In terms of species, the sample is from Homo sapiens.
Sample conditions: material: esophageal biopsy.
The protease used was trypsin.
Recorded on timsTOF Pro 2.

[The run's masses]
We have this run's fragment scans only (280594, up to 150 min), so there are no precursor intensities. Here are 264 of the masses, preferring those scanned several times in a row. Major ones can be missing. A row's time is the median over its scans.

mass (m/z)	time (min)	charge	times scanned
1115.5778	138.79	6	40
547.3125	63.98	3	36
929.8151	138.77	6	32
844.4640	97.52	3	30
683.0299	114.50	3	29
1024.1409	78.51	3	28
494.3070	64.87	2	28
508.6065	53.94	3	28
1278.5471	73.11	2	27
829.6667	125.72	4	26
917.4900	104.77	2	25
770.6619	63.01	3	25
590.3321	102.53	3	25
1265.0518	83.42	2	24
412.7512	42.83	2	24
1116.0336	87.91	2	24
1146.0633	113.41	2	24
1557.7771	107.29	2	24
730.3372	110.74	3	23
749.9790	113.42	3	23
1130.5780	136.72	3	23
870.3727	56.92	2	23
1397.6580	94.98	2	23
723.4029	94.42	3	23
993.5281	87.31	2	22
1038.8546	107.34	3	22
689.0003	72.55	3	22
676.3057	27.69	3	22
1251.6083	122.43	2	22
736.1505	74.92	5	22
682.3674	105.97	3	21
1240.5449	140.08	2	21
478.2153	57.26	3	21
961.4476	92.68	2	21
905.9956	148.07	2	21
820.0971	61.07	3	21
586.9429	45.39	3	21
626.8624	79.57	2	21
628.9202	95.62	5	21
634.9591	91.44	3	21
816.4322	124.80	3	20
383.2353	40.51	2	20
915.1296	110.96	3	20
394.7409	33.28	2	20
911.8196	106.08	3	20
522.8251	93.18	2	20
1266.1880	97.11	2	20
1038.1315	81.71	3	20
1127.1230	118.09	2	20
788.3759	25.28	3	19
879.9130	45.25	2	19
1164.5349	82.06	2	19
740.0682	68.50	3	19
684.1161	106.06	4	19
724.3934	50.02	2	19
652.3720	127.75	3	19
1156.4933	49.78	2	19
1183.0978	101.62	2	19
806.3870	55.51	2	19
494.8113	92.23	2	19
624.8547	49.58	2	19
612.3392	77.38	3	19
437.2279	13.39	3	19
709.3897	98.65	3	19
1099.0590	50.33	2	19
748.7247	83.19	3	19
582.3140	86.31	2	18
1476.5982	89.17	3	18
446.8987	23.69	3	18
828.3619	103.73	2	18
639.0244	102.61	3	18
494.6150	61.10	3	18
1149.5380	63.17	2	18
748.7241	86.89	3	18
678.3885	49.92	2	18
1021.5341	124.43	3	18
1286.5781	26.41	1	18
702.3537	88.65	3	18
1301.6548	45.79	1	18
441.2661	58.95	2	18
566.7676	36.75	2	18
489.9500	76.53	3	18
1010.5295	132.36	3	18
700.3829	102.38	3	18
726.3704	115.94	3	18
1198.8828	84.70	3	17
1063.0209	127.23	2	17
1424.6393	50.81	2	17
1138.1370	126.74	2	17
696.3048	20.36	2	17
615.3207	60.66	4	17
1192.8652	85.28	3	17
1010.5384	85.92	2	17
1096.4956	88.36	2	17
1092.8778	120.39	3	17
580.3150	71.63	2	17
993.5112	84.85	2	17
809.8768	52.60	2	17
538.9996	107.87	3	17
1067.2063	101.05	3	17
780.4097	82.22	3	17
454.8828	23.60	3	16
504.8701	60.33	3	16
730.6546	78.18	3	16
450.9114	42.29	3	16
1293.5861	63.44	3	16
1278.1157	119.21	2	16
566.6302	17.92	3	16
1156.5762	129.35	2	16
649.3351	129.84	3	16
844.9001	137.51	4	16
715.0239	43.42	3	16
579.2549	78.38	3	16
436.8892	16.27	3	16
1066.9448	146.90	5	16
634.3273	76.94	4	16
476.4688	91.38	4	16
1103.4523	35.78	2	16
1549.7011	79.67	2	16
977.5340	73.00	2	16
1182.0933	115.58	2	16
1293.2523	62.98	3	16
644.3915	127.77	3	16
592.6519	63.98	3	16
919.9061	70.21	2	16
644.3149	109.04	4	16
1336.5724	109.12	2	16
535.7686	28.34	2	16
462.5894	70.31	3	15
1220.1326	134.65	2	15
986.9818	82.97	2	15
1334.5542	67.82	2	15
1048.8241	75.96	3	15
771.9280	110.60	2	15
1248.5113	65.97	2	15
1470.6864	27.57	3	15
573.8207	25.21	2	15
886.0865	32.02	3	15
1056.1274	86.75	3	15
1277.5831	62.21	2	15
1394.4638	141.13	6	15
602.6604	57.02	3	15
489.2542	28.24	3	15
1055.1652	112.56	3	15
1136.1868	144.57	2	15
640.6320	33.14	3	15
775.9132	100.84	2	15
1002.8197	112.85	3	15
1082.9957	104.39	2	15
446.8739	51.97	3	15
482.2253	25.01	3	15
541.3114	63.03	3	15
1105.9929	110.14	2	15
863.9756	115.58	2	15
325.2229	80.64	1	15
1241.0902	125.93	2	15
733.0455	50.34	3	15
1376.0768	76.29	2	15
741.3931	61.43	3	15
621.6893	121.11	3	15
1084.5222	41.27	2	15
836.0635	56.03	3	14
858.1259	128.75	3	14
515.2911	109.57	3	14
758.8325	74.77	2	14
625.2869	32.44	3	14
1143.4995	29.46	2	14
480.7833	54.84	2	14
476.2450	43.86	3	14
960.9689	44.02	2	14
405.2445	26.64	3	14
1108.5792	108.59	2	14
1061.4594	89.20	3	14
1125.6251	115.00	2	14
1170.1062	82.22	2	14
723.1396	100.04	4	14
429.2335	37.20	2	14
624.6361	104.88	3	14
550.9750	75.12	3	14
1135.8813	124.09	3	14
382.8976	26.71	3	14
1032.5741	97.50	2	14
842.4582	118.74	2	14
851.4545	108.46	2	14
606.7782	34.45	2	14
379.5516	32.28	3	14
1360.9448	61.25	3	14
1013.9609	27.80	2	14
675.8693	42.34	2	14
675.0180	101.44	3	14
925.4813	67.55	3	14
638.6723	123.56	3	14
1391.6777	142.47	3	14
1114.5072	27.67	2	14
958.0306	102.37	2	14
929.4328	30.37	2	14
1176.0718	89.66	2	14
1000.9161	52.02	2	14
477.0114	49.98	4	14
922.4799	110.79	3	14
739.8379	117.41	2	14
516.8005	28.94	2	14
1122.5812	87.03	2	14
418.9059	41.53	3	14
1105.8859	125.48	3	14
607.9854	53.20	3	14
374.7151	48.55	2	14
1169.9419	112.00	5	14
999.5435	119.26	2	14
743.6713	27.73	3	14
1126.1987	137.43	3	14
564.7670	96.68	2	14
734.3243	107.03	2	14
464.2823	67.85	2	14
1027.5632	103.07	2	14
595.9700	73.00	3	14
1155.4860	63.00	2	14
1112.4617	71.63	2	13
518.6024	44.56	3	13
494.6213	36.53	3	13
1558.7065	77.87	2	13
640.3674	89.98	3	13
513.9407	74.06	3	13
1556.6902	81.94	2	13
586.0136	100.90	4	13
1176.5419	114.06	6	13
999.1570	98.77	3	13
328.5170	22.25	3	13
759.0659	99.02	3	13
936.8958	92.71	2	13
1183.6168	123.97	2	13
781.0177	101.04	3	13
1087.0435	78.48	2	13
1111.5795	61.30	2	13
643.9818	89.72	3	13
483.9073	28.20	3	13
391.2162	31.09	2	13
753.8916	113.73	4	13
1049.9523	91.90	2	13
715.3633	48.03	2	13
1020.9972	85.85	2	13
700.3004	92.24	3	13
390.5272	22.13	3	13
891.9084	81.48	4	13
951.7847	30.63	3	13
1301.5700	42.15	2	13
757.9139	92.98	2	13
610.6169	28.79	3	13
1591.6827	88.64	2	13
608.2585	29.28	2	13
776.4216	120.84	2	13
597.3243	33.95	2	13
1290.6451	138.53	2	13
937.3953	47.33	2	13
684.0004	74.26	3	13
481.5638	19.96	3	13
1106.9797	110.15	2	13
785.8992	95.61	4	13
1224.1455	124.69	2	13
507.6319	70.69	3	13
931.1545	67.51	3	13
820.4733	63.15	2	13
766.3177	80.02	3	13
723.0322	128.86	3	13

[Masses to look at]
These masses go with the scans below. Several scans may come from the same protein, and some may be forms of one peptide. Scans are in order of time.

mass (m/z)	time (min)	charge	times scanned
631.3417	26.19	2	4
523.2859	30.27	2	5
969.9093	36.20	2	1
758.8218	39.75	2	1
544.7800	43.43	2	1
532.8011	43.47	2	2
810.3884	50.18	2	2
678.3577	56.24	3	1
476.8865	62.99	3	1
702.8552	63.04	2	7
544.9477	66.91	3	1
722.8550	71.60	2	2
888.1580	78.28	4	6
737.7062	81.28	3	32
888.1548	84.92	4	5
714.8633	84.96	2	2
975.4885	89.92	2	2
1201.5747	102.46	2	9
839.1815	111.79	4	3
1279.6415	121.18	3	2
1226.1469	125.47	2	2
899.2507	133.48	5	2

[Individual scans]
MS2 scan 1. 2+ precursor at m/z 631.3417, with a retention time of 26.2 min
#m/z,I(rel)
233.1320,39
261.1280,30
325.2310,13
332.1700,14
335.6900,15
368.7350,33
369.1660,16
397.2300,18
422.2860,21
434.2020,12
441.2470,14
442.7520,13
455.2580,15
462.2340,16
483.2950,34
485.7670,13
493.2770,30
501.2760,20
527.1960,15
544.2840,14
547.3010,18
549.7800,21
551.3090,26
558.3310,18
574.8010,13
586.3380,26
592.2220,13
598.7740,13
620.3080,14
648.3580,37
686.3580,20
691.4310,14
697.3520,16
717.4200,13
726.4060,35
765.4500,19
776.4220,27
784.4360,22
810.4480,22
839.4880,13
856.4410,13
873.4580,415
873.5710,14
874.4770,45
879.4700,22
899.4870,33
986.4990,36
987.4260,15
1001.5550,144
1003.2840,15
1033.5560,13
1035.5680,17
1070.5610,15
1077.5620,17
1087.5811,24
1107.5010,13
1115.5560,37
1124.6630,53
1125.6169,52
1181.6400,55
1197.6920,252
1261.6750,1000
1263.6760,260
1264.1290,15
Peak labels:
233.1320 a2
261.1280 b2
441.2470 b8-H2O^2
455.2580 KPQT internal
501.2760 y9^2
547.3010 y5
549.7800 b10-NH3^2
648.3580 y6
697.3520 b6-H2O
776.4220 y7
810.4480 b7-H2O
856.4410 y8-NH3
873.4580 y8
899.4870 b8
1001.5550 y9
1115.5560 b10
1261.6750 precursor
Proposed sequence: M[Oxidation]IKPQTLASEK
Estimated confidence: 0.99
Protein: Peroxiredoxin-like 2A (PRXL2A, Q9BRX8)

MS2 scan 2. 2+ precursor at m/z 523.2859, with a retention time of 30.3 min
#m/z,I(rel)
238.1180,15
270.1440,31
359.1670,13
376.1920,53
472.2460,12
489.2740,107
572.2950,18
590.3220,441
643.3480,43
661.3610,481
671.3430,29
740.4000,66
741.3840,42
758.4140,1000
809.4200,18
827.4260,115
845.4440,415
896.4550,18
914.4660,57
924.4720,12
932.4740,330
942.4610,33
Peak labels:
270.1440 b3-H2O
359.1670 y3-NH3
376.1920 y3
472.2460 y4-NH3
489.2740 y4
590.3220 y5
643.3480 y6-H2O
661.3610 y6
740.4000 y7-H2O
741.3840 y7-NH3
758.4140 y7
827.4260 y8-H2O
845.4440 y8
914.4660 y9-H2O
932.4740 y9
Proposed sequence: LSSPATLNSR
Estimated confidence: 0.99
Protein: Trypsin (P00761, Sus scrofa), a common contaminant

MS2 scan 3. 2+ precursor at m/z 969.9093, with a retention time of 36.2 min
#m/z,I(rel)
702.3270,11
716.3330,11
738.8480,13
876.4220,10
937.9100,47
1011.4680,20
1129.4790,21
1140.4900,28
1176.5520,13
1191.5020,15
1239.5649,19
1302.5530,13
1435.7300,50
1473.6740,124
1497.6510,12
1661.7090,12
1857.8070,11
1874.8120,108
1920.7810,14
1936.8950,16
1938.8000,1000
Peak labels:
876.4220 y8-CH4SO
937.9100 precursor-CH4SO^2
1011.4680 y9
1140.4900 y10
1239.5649 y11
1497.6510 y13
1938.8000 precursor
Proposed sequence: YDYEEVEAEGANKM[Oxidation]M[Oxidation]K
Estimated confidence: 0.90
Protein: Phosphoglucomutase-1 (PGM1, P36871)

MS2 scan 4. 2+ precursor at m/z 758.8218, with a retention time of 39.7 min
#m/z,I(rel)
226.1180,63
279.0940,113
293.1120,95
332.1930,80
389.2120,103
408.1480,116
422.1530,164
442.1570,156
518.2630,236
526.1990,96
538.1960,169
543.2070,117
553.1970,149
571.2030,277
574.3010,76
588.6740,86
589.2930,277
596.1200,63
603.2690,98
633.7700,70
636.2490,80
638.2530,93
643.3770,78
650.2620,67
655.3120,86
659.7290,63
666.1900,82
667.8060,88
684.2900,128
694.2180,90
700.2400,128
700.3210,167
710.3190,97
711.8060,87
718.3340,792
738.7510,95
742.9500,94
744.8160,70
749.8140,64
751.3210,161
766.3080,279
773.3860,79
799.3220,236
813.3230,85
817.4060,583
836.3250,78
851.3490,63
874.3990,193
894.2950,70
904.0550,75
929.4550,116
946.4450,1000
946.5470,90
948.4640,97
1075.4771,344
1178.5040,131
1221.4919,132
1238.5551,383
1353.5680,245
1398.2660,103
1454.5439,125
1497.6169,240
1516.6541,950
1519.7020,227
Relative to scan 3, this peptide measures about 422.17 Da lighter. Shifted by that mass: that scan's y9 to 589.2930 (y6 here), y11 to 817.4060 (y8 here), y13 to 1075.4771 (y10 here).
Peak labels:
279.0940 b2
293.1120 YE internal
332.1930 y3
389.2120 y4
422.1530 YEE internal
442.1570 b3
518.2630 y5
543.2070 a4
553.1970 b4-H2O
571.2030 b4
589.2930 y6
700.2400 b5
700.3210 y7-H2O
718.3340 y7
749.8140 precursor-H2O^2
799.3220 b6
817.4060 y8
946.4450 y9
1075.4771 y10
1238.5551 y11
1353.5680 y12
Proposed sequence: YDYEEVEAEGANK
Estimated confidence: 0.99
Protein: Phosphoglucomutase-1 (PGM1, P36871)

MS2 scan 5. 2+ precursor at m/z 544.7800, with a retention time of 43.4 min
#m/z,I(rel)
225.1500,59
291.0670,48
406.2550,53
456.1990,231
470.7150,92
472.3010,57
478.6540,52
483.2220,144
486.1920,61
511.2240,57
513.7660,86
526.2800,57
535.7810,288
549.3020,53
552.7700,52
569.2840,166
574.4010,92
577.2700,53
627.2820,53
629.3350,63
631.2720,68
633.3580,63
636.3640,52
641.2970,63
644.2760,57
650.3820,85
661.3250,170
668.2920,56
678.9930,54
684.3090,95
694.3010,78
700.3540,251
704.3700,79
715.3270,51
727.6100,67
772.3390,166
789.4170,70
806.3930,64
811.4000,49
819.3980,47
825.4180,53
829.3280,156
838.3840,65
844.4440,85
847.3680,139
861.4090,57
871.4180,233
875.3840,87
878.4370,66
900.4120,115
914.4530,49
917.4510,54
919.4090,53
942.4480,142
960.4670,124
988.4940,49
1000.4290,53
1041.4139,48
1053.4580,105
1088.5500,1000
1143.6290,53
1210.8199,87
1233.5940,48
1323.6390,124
Peak labels:
456.1990 y4
535.7810 precursor-H2O^2
569.2840 y5
633.3580 b5
684.3090 y6
772.3390 b6
847.3680 y7
871.4180 b7
914.4530 a8
942.4480 b8
960.4670 y8
1088.5500 precursor
Proposed sequence: KLYDIDVAK + an aluminium ion in place of three protons (+23.958 Da) (site open)
Estimated confidence: 0.90
Protein: Large ribosomal subunit protein uL23 (RPL23A, P62750)

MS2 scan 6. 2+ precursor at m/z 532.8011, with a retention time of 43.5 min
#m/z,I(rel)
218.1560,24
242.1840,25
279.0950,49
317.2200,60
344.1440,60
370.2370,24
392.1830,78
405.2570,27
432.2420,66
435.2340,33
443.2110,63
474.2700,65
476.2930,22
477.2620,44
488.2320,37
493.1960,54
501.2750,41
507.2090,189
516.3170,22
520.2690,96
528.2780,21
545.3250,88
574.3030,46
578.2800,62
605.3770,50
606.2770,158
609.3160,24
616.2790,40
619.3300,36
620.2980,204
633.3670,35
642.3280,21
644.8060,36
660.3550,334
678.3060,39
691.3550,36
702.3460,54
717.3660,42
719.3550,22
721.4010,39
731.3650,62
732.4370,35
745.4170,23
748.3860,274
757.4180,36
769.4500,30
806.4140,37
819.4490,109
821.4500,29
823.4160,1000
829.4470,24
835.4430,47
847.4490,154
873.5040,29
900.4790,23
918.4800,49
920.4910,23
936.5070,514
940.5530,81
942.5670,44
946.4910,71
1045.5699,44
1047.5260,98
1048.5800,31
Relative to scan 5, the neutral mass is about 23.96 Da lighter. Recurring here: scan 5's b5. Moved by the same mass: scan 5's b6 to 748.3860, b7 to 847.4490, b8 to 918.4800, y4 to 432.2420, y5 to 545.3250.
Peak labels:
242.1840 b2
279.0950 YD internal
317.2200 y3
344.1440 DID internal
392.1830 LYD internal
405.2570 b3
432.2420 y4
443.2110 DIDV internal
507.2090 YDID internal
520.2690 b4
545.3250 y5
633.3670 b5
660.3550 y6
731.3650 b6-NH3
748.3860 b6
823.4160 y7
829.4470 b7-H2O
847.4490 b7
900.4790 b8-H2O
918.4800 b8
936.5070 y8
Proposed sequence: KLYDIDVAK
Estimated confidence: 0.99
Protein: Large ribosomal subunit protein uL23 (RPL23A, P62750)

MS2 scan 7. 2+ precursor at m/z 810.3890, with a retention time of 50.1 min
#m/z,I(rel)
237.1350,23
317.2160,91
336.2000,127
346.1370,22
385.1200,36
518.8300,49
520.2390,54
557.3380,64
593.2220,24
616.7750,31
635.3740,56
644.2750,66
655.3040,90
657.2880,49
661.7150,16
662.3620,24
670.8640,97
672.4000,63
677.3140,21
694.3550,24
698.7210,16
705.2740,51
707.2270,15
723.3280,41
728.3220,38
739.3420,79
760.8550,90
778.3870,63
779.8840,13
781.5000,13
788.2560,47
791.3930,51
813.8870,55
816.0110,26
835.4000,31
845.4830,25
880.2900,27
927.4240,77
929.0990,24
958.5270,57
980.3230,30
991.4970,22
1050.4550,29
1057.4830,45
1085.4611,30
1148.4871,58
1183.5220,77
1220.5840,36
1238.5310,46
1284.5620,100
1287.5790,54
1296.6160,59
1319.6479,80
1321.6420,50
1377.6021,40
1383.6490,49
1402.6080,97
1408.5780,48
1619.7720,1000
Peak labels:
237.1350 b2
317.2160 y3
336.2000 b3
616.7750 b10^2
677.3140 b6-NH3
694.3550 b6
728.3220 b13-H2O^2
760.8550 y13^2
778.3870 precursor-CH4SO^2
1183.5220 y10
1284.5620 y11
1319.6479 y12-CH4SO
1383.6490 y12
1402.6080 b12
1619.7720 precursor
Proposed sequence: VHVTQEDFEM[Oxidation]AVAK
Estimated confidence: 0.99
Protein: 26S proteasome regulatory subunit 8 (PSMC5, P62195)

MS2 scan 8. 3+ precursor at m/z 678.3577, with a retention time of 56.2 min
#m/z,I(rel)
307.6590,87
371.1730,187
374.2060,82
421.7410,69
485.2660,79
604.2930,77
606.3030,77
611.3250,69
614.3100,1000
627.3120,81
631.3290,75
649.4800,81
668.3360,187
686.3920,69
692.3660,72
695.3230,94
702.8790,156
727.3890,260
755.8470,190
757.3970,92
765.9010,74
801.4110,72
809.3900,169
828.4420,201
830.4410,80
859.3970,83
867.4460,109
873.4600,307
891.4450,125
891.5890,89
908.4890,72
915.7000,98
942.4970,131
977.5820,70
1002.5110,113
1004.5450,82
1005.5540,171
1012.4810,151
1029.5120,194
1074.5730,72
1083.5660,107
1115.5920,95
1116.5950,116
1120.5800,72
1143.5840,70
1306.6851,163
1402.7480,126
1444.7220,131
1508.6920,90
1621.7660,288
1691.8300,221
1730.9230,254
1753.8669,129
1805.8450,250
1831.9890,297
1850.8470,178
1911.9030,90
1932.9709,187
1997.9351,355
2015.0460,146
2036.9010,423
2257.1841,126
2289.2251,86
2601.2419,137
Peak labels:
307.6590 y6^2
374.2060 PYI internal
611.3250 y17^3
614.3100 y6
631.3290 b6
727.3890 y7
757.3970 y14-NH3^2
765.9010 y14^2
828.4420 y8
873.4600 b8-H2O
891.4450 b8
942.4970 y9
1004.5450 b9
1012.4810 y10-NH3
1029.5120 y10
1306.6851 b12
1402.7480 y13
1730.9230 y16
1831.9890 y17
Proposed sequence: SNTISKPYISNTLPSDAPK
Estimated confidence: 0.99
Protein: Cordon-bleu protein-like 1 (COBLL1, Q53SF7)

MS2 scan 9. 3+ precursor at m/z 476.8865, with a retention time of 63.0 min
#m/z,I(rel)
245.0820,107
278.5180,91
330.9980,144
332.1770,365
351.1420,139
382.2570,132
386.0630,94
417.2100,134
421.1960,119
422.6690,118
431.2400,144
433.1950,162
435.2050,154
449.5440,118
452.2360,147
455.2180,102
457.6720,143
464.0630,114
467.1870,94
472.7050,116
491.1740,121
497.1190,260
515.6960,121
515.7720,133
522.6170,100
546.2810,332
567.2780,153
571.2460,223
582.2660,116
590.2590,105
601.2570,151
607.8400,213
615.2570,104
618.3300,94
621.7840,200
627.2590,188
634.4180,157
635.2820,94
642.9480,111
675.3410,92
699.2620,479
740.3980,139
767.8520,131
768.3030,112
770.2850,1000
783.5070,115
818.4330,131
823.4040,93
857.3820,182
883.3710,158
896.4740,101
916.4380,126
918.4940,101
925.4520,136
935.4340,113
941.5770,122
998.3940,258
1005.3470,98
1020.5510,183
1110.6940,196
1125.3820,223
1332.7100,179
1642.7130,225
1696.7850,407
Peak labels: no ion series assigned
Proposed sequence: unknown

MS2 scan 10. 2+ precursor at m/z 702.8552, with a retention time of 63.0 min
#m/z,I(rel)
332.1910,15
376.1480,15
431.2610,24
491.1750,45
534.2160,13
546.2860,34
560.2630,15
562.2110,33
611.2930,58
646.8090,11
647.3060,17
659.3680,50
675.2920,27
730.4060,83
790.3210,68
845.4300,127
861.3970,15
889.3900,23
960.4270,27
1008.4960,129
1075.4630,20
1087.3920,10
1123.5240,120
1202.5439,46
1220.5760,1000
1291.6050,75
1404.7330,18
Peak labels:
332.1910 y3
376.1480 PDY internal
431.2610 y4
491.1750 PDYD internal
546.2860 y5
560.2630 b5
562.2110 PDYDA internal
659.3680 y6
675.2920 b6
730.4060 y7
845.4300 y8
1008.4960 y9
1123.5240 y10
1220.5760 y11
1291.6050 y12
Proposed sequence: LAPDYDALDVANK
Estimated confidence: 0.99
Protein: Large ribosomal subunit protein uL23 (RPL23A, P62750)

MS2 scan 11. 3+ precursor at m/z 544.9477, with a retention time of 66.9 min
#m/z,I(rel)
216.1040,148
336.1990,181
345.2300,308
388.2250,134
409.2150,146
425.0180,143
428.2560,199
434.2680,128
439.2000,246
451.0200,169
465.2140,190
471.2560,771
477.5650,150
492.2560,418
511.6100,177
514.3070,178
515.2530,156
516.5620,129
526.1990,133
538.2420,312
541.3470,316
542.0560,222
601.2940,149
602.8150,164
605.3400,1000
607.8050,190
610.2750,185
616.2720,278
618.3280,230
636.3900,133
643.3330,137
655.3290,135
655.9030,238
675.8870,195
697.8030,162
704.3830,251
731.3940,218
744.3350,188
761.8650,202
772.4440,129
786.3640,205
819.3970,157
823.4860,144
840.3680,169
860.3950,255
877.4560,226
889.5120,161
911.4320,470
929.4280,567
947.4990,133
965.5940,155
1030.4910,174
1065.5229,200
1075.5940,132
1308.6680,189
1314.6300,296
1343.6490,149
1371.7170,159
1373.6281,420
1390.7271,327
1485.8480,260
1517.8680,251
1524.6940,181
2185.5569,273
Peak labels:
345.2300 y3
388.2250 y7^2
428.2560 y4-CH4SO
465.2140 b8^2
492.2560 y4
602.8150 y11^2
605.3400 y5
840.3680 b7-H2O
911.4320 b8-H2O
929.4280 b8
947.4990 y9
1075.5940 y10
1390.7271 y12
Proposed sequence: ELWEKN[Deamidated]GAVIM[Oxidation]AVR
Estimated confidence: 0.95
Protein: Peroxiredoxin-like 2A (PRXL2A, Q9BRX8)

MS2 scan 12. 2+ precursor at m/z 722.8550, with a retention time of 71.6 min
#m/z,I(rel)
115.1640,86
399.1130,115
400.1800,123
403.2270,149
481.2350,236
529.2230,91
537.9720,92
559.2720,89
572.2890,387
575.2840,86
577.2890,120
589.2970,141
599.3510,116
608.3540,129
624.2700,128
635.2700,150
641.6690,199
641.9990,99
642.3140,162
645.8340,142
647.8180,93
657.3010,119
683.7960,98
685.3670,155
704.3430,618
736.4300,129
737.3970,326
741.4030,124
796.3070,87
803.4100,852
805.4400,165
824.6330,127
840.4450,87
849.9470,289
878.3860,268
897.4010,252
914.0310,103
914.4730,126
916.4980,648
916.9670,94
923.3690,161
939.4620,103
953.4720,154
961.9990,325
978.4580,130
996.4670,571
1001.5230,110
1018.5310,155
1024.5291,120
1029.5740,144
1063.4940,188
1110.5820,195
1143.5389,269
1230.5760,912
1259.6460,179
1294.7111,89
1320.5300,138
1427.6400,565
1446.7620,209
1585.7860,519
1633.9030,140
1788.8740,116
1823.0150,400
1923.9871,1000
Peak labels:
399.1130 b4-NH3
529.2230 b5
572.2890 y4-H2O
642.3140 b6
704.3430 y5
803.4100 y6
916.4980 y7
1029.5740 y8
1259.6460 y10
Proposed sequence: ANDDIIVNW[Oxidation]VNR
Estimated confidence: 0.35
Other contenders: TLSFGSDLNYATR - 0.15
Protein: Plastin-3 (PLS3, P13797), if the peptide is right

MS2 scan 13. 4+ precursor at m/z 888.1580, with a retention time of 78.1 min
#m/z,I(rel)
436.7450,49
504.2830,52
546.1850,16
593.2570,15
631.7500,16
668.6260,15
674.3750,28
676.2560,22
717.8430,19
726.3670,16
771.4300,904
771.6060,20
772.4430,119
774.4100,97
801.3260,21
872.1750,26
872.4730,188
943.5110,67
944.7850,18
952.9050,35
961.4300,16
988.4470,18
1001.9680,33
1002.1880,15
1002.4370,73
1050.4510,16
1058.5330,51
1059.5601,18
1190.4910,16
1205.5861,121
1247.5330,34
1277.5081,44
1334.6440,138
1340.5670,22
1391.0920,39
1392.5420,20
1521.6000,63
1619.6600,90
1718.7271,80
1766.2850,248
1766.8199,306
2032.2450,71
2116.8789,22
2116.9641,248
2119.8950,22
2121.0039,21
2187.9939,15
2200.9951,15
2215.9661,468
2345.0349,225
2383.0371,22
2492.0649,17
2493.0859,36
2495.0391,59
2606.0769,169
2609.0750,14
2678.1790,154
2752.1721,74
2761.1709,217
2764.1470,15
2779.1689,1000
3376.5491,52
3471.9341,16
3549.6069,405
Peak labels: no ion series assigned
Proposed sequence: unidentified

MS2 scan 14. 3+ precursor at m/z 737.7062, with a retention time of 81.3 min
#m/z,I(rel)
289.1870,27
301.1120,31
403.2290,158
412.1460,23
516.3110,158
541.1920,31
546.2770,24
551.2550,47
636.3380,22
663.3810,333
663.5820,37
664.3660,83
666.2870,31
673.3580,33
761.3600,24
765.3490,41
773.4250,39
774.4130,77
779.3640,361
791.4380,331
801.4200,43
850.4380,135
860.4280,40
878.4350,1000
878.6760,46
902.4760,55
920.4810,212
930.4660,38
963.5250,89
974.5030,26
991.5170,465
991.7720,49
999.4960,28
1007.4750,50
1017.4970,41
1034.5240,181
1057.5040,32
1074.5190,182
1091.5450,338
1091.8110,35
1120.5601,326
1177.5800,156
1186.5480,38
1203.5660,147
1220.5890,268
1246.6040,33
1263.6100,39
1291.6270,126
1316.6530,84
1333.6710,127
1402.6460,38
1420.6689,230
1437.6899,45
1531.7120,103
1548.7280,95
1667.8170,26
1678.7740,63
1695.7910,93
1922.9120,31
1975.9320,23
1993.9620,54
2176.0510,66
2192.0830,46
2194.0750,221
Peak labels:
289.1870 y3
301.1120 EGN internal
403.2290 y4
516.3110 y5
546.2770 y10^2
551.2550 b5
663.3810 y6
761.3600 b7-H2O
774.4130 y7-NH3
779.3640 b7
791.4380 y7
850.4380 a8
860.4280 b8-H2O
878.4350 b8
902.4760 y8-H2O
920.4810 y8
963.5250 a9
991.5170 b9
1017.4970 y9-NH3
1034.5240 y9
1074.5190 y10-NH3
1091.5450 y10
1120.5601 b10
1177.5800 b11
1203.5660 y11-NH3
1220.5890 y11
1291.6270 b12
1316.6530 y12-NH3
1333.6710 y12
1402.6460 b13-H2O
1420.6689 b13
1548.7280 b14
1678.7740 b15-NH3
1695.7910 b15
1922.9120 b17
1975.9320 b18-H2O
1993.9620 b18
Proposed sequence: LGEHNIDVLEGNEQFINAAK
Estimated confidence: 0.99
Protein: Trypsin (P00761, Sus scrofa), a common contaminant

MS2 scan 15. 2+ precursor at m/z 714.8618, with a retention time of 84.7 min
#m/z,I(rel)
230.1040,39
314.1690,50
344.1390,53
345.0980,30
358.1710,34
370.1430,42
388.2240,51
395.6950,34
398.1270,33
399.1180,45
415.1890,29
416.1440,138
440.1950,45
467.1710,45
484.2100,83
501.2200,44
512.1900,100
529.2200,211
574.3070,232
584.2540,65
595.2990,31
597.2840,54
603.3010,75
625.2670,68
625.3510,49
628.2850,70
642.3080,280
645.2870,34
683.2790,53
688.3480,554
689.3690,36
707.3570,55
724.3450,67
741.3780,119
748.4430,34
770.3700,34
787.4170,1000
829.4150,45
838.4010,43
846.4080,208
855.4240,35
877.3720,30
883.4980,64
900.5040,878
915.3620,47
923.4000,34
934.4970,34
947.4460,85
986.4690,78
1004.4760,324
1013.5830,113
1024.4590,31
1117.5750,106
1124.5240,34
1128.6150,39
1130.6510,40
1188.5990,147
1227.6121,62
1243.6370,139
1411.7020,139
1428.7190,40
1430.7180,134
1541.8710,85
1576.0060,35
Peak labels:
388.2240 y3
398.1270 b4-H2O
399.1180 b4-NH3
416.1440 b4
512.1900 b5-NH3
529.2200 b5
574.3070 y4
642.3080 b6
688.3480 y5
724.3450 b7-NH3
741.3780 b7
787.4170 y6
838.4010 b8-NH3
855.4240 b8
900.5040 y7
1013.5830 y8
1024.4590 b9-NH3
1128.6150 y9
1243.6370 y10
1428.7190 precursor
Proposed sequence: ANDDIIVNWVNR
Estimated confidence: 0.99
Protein: Plastin-3 (PLS3, P13797)

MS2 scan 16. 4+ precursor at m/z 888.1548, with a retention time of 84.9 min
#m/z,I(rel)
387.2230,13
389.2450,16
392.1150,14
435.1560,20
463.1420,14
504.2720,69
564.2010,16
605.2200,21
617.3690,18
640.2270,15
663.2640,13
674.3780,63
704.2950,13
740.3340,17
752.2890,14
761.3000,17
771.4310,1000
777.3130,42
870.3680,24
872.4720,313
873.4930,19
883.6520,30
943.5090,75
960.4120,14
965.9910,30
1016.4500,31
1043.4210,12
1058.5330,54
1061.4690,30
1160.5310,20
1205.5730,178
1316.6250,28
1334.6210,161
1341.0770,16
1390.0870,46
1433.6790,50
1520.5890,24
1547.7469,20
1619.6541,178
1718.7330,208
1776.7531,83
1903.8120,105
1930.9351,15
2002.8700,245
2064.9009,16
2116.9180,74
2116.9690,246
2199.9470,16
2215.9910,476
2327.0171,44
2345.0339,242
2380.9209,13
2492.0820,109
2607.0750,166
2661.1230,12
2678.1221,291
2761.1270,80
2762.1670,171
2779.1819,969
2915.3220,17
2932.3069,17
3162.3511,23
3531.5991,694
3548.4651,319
Peak labels: no ion series assigned
Proposed sequence: not identified

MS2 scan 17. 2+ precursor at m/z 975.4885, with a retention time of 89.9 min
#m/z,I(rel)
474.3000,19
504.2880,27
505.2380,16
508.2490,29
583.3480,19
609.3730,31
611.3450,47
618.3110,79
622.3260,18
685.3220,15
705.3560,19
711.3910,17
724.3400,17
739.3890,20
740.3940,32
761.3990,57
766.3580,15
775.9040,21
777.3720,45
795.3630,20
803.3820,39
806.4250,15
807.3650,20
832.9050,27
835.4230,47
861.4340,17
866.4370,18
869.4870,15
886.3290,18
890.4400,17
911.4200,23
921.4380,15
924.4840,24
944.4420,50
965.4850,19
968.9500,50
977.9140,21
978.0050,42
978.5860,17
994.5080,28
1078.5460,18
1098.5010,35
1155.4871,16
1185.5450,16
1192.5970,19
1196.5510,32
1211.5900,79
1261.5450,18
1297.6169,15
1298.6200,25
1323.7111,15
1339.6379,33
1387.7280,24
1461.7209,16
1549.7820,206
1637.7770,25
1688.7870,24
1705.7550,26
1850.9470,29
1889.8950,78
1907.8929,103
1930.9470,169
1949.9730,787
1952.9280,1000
Peak labels:
474.3000 y4
611.3450 b6
739.3890 b7
832.9050 y15^2
924.4840 y8
1211.5900 y11
1339.6379 y12
1549.7820 y14
1949.9730 precursor
Proposed sequence: ALTDPIQGTEYSAESLVR
Estimated confidence: 0.90
Protein: Mucosa-associated lymphoid tissue lymphoma translocation protein 1 (MALT1, Q9UDY8)

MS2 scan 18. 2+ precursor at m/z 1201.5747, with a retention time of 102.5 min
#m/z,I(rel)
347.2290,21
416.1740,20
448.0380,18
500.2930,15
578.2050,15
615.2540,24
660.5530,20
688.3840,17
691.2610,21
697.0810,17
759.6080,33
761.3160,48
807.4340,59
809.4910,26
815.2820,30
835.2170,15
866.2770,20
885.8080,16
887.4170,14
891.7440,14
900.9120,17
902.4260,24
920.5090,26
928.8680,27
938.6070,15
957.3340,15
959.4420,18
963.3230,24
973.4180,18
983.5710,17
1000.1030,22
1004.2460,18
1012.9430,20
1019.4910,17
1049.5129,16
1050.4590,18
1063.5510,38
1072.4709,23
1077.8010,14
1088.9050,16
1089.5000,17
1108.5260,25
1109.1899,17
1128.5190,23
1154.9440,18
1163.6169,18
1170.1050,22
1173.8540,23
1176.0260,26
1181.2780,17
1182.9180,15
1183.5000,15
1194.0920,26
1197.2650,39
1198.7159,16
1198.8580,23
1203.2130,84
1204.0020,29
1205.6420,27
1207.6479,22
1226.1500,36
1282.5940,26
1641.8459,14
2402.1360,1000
Peak labels:
347.2290 y3
615.2540 b6-H2O
761.3160 b7
807.4340 y7
920.5090 y8
1050.4590 b10
1108.5260 y20^2
1205.6420 y11
1641.8459 y15
2402.1360 precursor
Proposed sequence: SVDETTQAM[Oxidation]AFDGIIFQGQSLK
Estimated confidence: 0.90
Protein: Splicing factor U2AF 65 kDa subunit (U2AF2, P26368)

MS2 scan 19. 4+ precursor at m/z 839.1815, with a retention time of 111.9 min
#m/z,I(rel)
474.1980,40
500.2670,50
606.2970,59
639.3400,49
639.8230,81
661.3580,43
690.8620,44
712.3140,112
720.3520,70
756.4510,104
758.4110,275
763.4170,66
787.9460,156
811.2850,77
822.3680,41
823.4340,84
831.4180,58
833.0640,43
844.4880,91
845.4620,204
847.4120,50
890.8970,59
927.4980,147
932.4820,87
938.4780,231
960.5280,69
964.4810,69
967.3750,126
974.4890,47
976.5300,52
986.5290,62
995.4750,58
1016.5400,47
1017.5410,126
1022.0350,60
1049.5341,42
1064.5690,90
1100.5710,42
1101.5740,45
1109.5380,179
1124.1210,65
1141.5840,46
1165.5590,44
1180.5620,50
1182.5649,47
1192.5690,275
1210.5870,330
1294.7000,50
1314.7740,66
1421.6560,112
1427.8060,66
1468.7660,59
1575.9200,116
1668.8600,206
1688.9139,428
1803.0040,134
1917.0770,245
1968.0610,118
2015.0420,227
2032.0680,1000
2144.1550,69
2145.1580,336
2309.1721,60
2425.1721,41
Peak labels:
661.3580 y6
758.4110 y7
787.9460 y14^2
823.4340 b7
844.4880 y15^2
845.4620 y8
932.4820 y9
976.5300 b9-H2O
1016.5400 y18^2
1064.5690 y19-NH3^2
1192.5690 b11-NH3
1314.7740 y12
1427.8060 y13
1803.0040 y16
1917.0770 y17
1968.0610 y18-CH4SO
2015.0420 y18-NH3
2032.0680 y18
2145.1580 y19
2309.1721 b20
Proposed sequence: IITHPNFNGNTLDNDIM[Oxidation]LIK[Formyl]LSSPATLNSR
Estimated confidence: 0.25
Protein: Trypsin (P00761, Sus scrofa), a common contaminant, if the peptide is right

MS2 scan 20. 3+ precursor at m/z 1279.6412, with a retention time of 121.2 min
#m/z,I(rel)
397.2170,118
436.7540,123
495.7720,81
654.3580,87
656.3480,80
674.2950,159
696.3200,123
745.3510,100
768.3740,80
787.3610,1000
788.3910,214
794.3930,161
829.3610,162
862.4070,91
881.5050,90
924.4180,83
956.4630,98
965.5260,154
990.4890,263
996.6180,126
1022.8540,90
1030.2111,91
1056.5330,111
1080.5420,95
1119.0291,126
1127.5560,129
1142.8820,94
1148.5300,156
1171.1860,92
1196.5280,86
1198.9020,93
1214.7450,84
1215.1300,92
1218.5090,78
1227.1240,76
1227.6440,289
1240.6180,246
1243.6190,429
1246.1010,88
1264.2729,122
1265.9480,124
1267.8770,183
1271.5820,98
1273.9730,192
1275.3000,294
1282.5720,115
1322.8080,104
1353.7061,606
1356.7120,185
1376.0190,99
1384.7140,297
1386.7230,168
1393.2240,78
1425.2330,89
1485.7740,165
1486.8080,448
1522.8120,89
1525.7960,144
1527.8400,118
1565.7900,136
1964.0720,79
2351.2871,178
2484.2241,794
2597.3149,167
Peak labels: no ion series assigned
Proposed sequence: none found

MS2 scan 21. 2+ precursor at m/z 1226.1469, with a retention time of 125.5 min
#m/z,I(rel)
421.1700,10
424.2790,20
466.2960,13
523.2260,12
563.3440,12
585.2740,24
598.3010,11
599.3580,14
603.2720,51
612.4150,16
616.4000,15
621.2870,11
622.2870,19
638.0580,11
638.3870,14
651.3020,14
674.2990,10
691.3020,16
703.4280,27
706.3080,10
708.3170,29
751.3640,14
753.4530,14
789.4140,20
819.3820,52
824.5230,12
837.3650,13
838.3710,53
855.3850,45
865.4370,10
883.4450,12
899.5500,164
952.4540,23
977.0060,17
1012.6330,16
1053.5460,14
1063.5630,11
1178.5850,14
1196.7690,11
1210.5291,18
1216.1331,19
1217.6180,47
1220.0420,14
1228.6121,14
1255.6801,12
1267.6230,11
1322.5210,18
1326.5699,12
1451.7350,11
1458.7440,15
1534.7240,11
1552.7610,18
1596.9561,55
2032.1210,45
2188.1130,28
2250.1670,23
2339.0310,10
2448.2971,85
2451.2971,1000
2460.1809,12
Peak labels:
421.1700 b3
603.2720 b5-H2O
616.4000 y6
621.2870 b5
691.3020 b6-NH3
703.4280 y7
708.3170 b6
837.3650 b7-H2O
838.3710 b7-NH3
855.3850 b7
899.5500 y9
952.4540 b8
1012.6330 y10
1196.7690 y12
1217.6180 precursor-NH3^2
1326.5699 b12
1534.7240 b14-H2O
1552.7610 b14
2188.1130 b21-H2O
2451.2971 precursor
Proposed sequence: EQYSISFPESSAIIPVSGITVVK
Estimated confidence: 0.99
Protein: Grainyhead-like protein 2 homolog (GRHL2, Q6ISB3)

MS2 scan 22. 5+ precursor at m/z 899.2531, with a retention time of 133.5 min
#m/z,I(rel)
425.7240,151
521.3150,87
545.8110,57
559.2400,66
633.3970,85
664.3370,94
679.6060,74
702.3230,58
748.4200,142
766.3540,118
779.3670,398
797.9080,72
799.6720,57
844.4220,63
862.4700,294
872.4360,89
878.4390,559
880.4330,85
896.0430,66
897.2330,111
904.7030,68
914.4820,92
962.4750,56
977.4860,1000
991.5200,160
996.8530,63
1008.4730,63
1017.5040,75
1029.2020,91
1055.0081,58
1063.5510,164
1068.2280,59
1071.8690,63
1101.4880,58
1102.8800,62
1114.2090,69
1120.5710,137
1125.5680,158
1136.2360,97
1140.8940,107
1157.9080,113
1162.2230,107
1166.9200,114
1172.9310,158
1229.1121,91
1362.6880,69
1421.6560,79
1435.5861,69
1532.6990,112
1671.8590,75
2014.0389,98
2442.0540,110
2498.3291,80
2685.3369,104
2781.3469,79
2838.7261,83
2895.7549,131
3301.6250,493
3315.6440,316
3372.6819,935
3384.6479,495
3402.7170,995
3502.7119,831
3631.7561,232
Relative to scan 14, the neutral mass is about 2281.13 Da heavier. Shared peaks include scan 14's b7, b8, b9 and b10. Moved by the same mass: that scan's y9 to 3315.6440 (y29 here), y10 to 3372.6819 (y30 here).
Peak labels:
633.3970 y5
664.3370 b6
702.3230 b13-H2O^2
748.4200 y6
766.3540 b14-H2O^2
779.3670 b7
862.4700 y7
878.4390 b8
962.4750 b17^2
977.4860 y8
991.5200 b9
1120.5710 b10
1362.6880 y12
1421.6560 b13
1532.6990 b14-NH3
2498.3291 y22
3301.6250 b30
3315.6440 y29
3372.6819 y30
3384.6479 b31-H2O
3402.7170 b31
Proposed sequence: LGEHNIDVLEGN[Deamidated]EQFINAAKIITHPNFNGNTLDNDIM[Oxidation]LIK
Estimated confidence: 0.55
Other contenders: LGEHNIDVLEGNEQFINAAKIITHPNFN[Deamidated]GNTLDNDIM[Oxidation]LIK - 0.15; LGEHNIDVLEGNEQFINAAKIITHPNFNGNTLDNDIM[Oxidation]LIK via the M+1 peak - 0.05
Protein: Trypsin (P00761, Sus scrofa), a common contaminant, if the peptide is right

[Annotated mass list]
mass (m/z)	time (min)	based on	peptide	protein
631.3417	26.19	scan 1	M[Oxidation]IKPQTLASEK	PRXL2A
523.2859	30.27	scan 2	LSSPATLNSR	Trypsin (P00761) of Sus scrofa, a contaminant
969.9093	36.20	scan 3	YDYEEVEAEGANKM[Oxidation]M[Oxidation]K	PGM1
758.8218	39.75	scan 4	YDYEEVEAEGANK	PGM1
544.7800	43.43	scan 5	KLYDIDVAK plus an aluminium ion in place of three protons (+23.958 Da), site not determined	RPL23A
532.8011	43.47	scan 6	KLYDIDVAK	RPL23A
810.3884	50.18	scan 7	VHVTQEDFEM[Oxidation]AVAK	PSMC5
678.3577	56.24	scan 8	SNTISKPYISNTLPSDAPK	COBLL1
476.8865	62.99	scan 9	unassigned	-
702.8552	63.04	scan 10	LAPDYDALDVANK	RPL23A
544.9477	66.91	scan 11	ELWEKN[Deamidated]GAVIM[Oxidation]AVR	PRXL2A
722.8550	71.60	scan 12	ANDDIIVNW[Oxidation]VNR (only a guess)	PLS3, if the peptide is right
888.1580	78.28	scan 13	unassigned	-
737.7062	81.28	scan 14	LGEHNIDVLEGNEQFINAAK	Trypsin (P00761) of Sus scrofa, a contaminant
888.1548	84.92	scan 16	unassigned	-
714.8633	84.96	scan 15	ANDDIIVNWVNR	PLS3
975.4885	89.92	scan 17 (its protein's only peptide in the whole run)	ALTDPIQGTEYSAESLVR	MALT1 (rests on one peptide)
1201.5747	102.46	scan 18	SVDETTQAM[Oxidation]AFDGIIFQGQSLK	U2AF2
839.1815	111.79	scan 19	IITHPNFNGNTLDNDIM[Oxidation]LIK[Formyl]LSSPATLNSR (only a guess)	Trypsin (P00761) of Sus scrofa, a contaminant, if the peptide is right
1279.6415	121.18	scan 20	unassigned	-
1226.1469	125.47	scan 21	EQYSISFPESSAIIPVSGITVVK	GRHL2
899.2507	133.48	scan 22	LGEHNIDVLEGN[Deamidated]EQFINAAKIITHPNFNGNTLDNDIM[Oxidation]LIK (uncertain)	Trypsin (P00761) of Sus scrofa, a contaminant, if the peptide is right

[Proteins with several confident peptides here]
- Scans 1 and 11: 2 peptides of Peroxiredoxin-like 2A (PRXL2A, Q9BRX8). These scans cover residues 68-81 and 218-228 of its 229 residues.
- Scans 2 and 14: 2 peptides of Trypsin (P00761, Sus scrofa), a common contaminant. These scans cover residues 58-77 and 98-107 of its 231 residues. Scans 19 and 22 may belong here too.
- Scans 3 and 4: 2 peptides of Phosphoglucomutase-1 (PGM1, P36871). These scans cover residues 428-443 of its 562 residues.
- Scans 5, 6 and 10: 2 peptides of Large ribosomal subunit protein uL23 (RPL23A, P62750). These scans cover residues 115-123 and 140-152 of its 156 residues.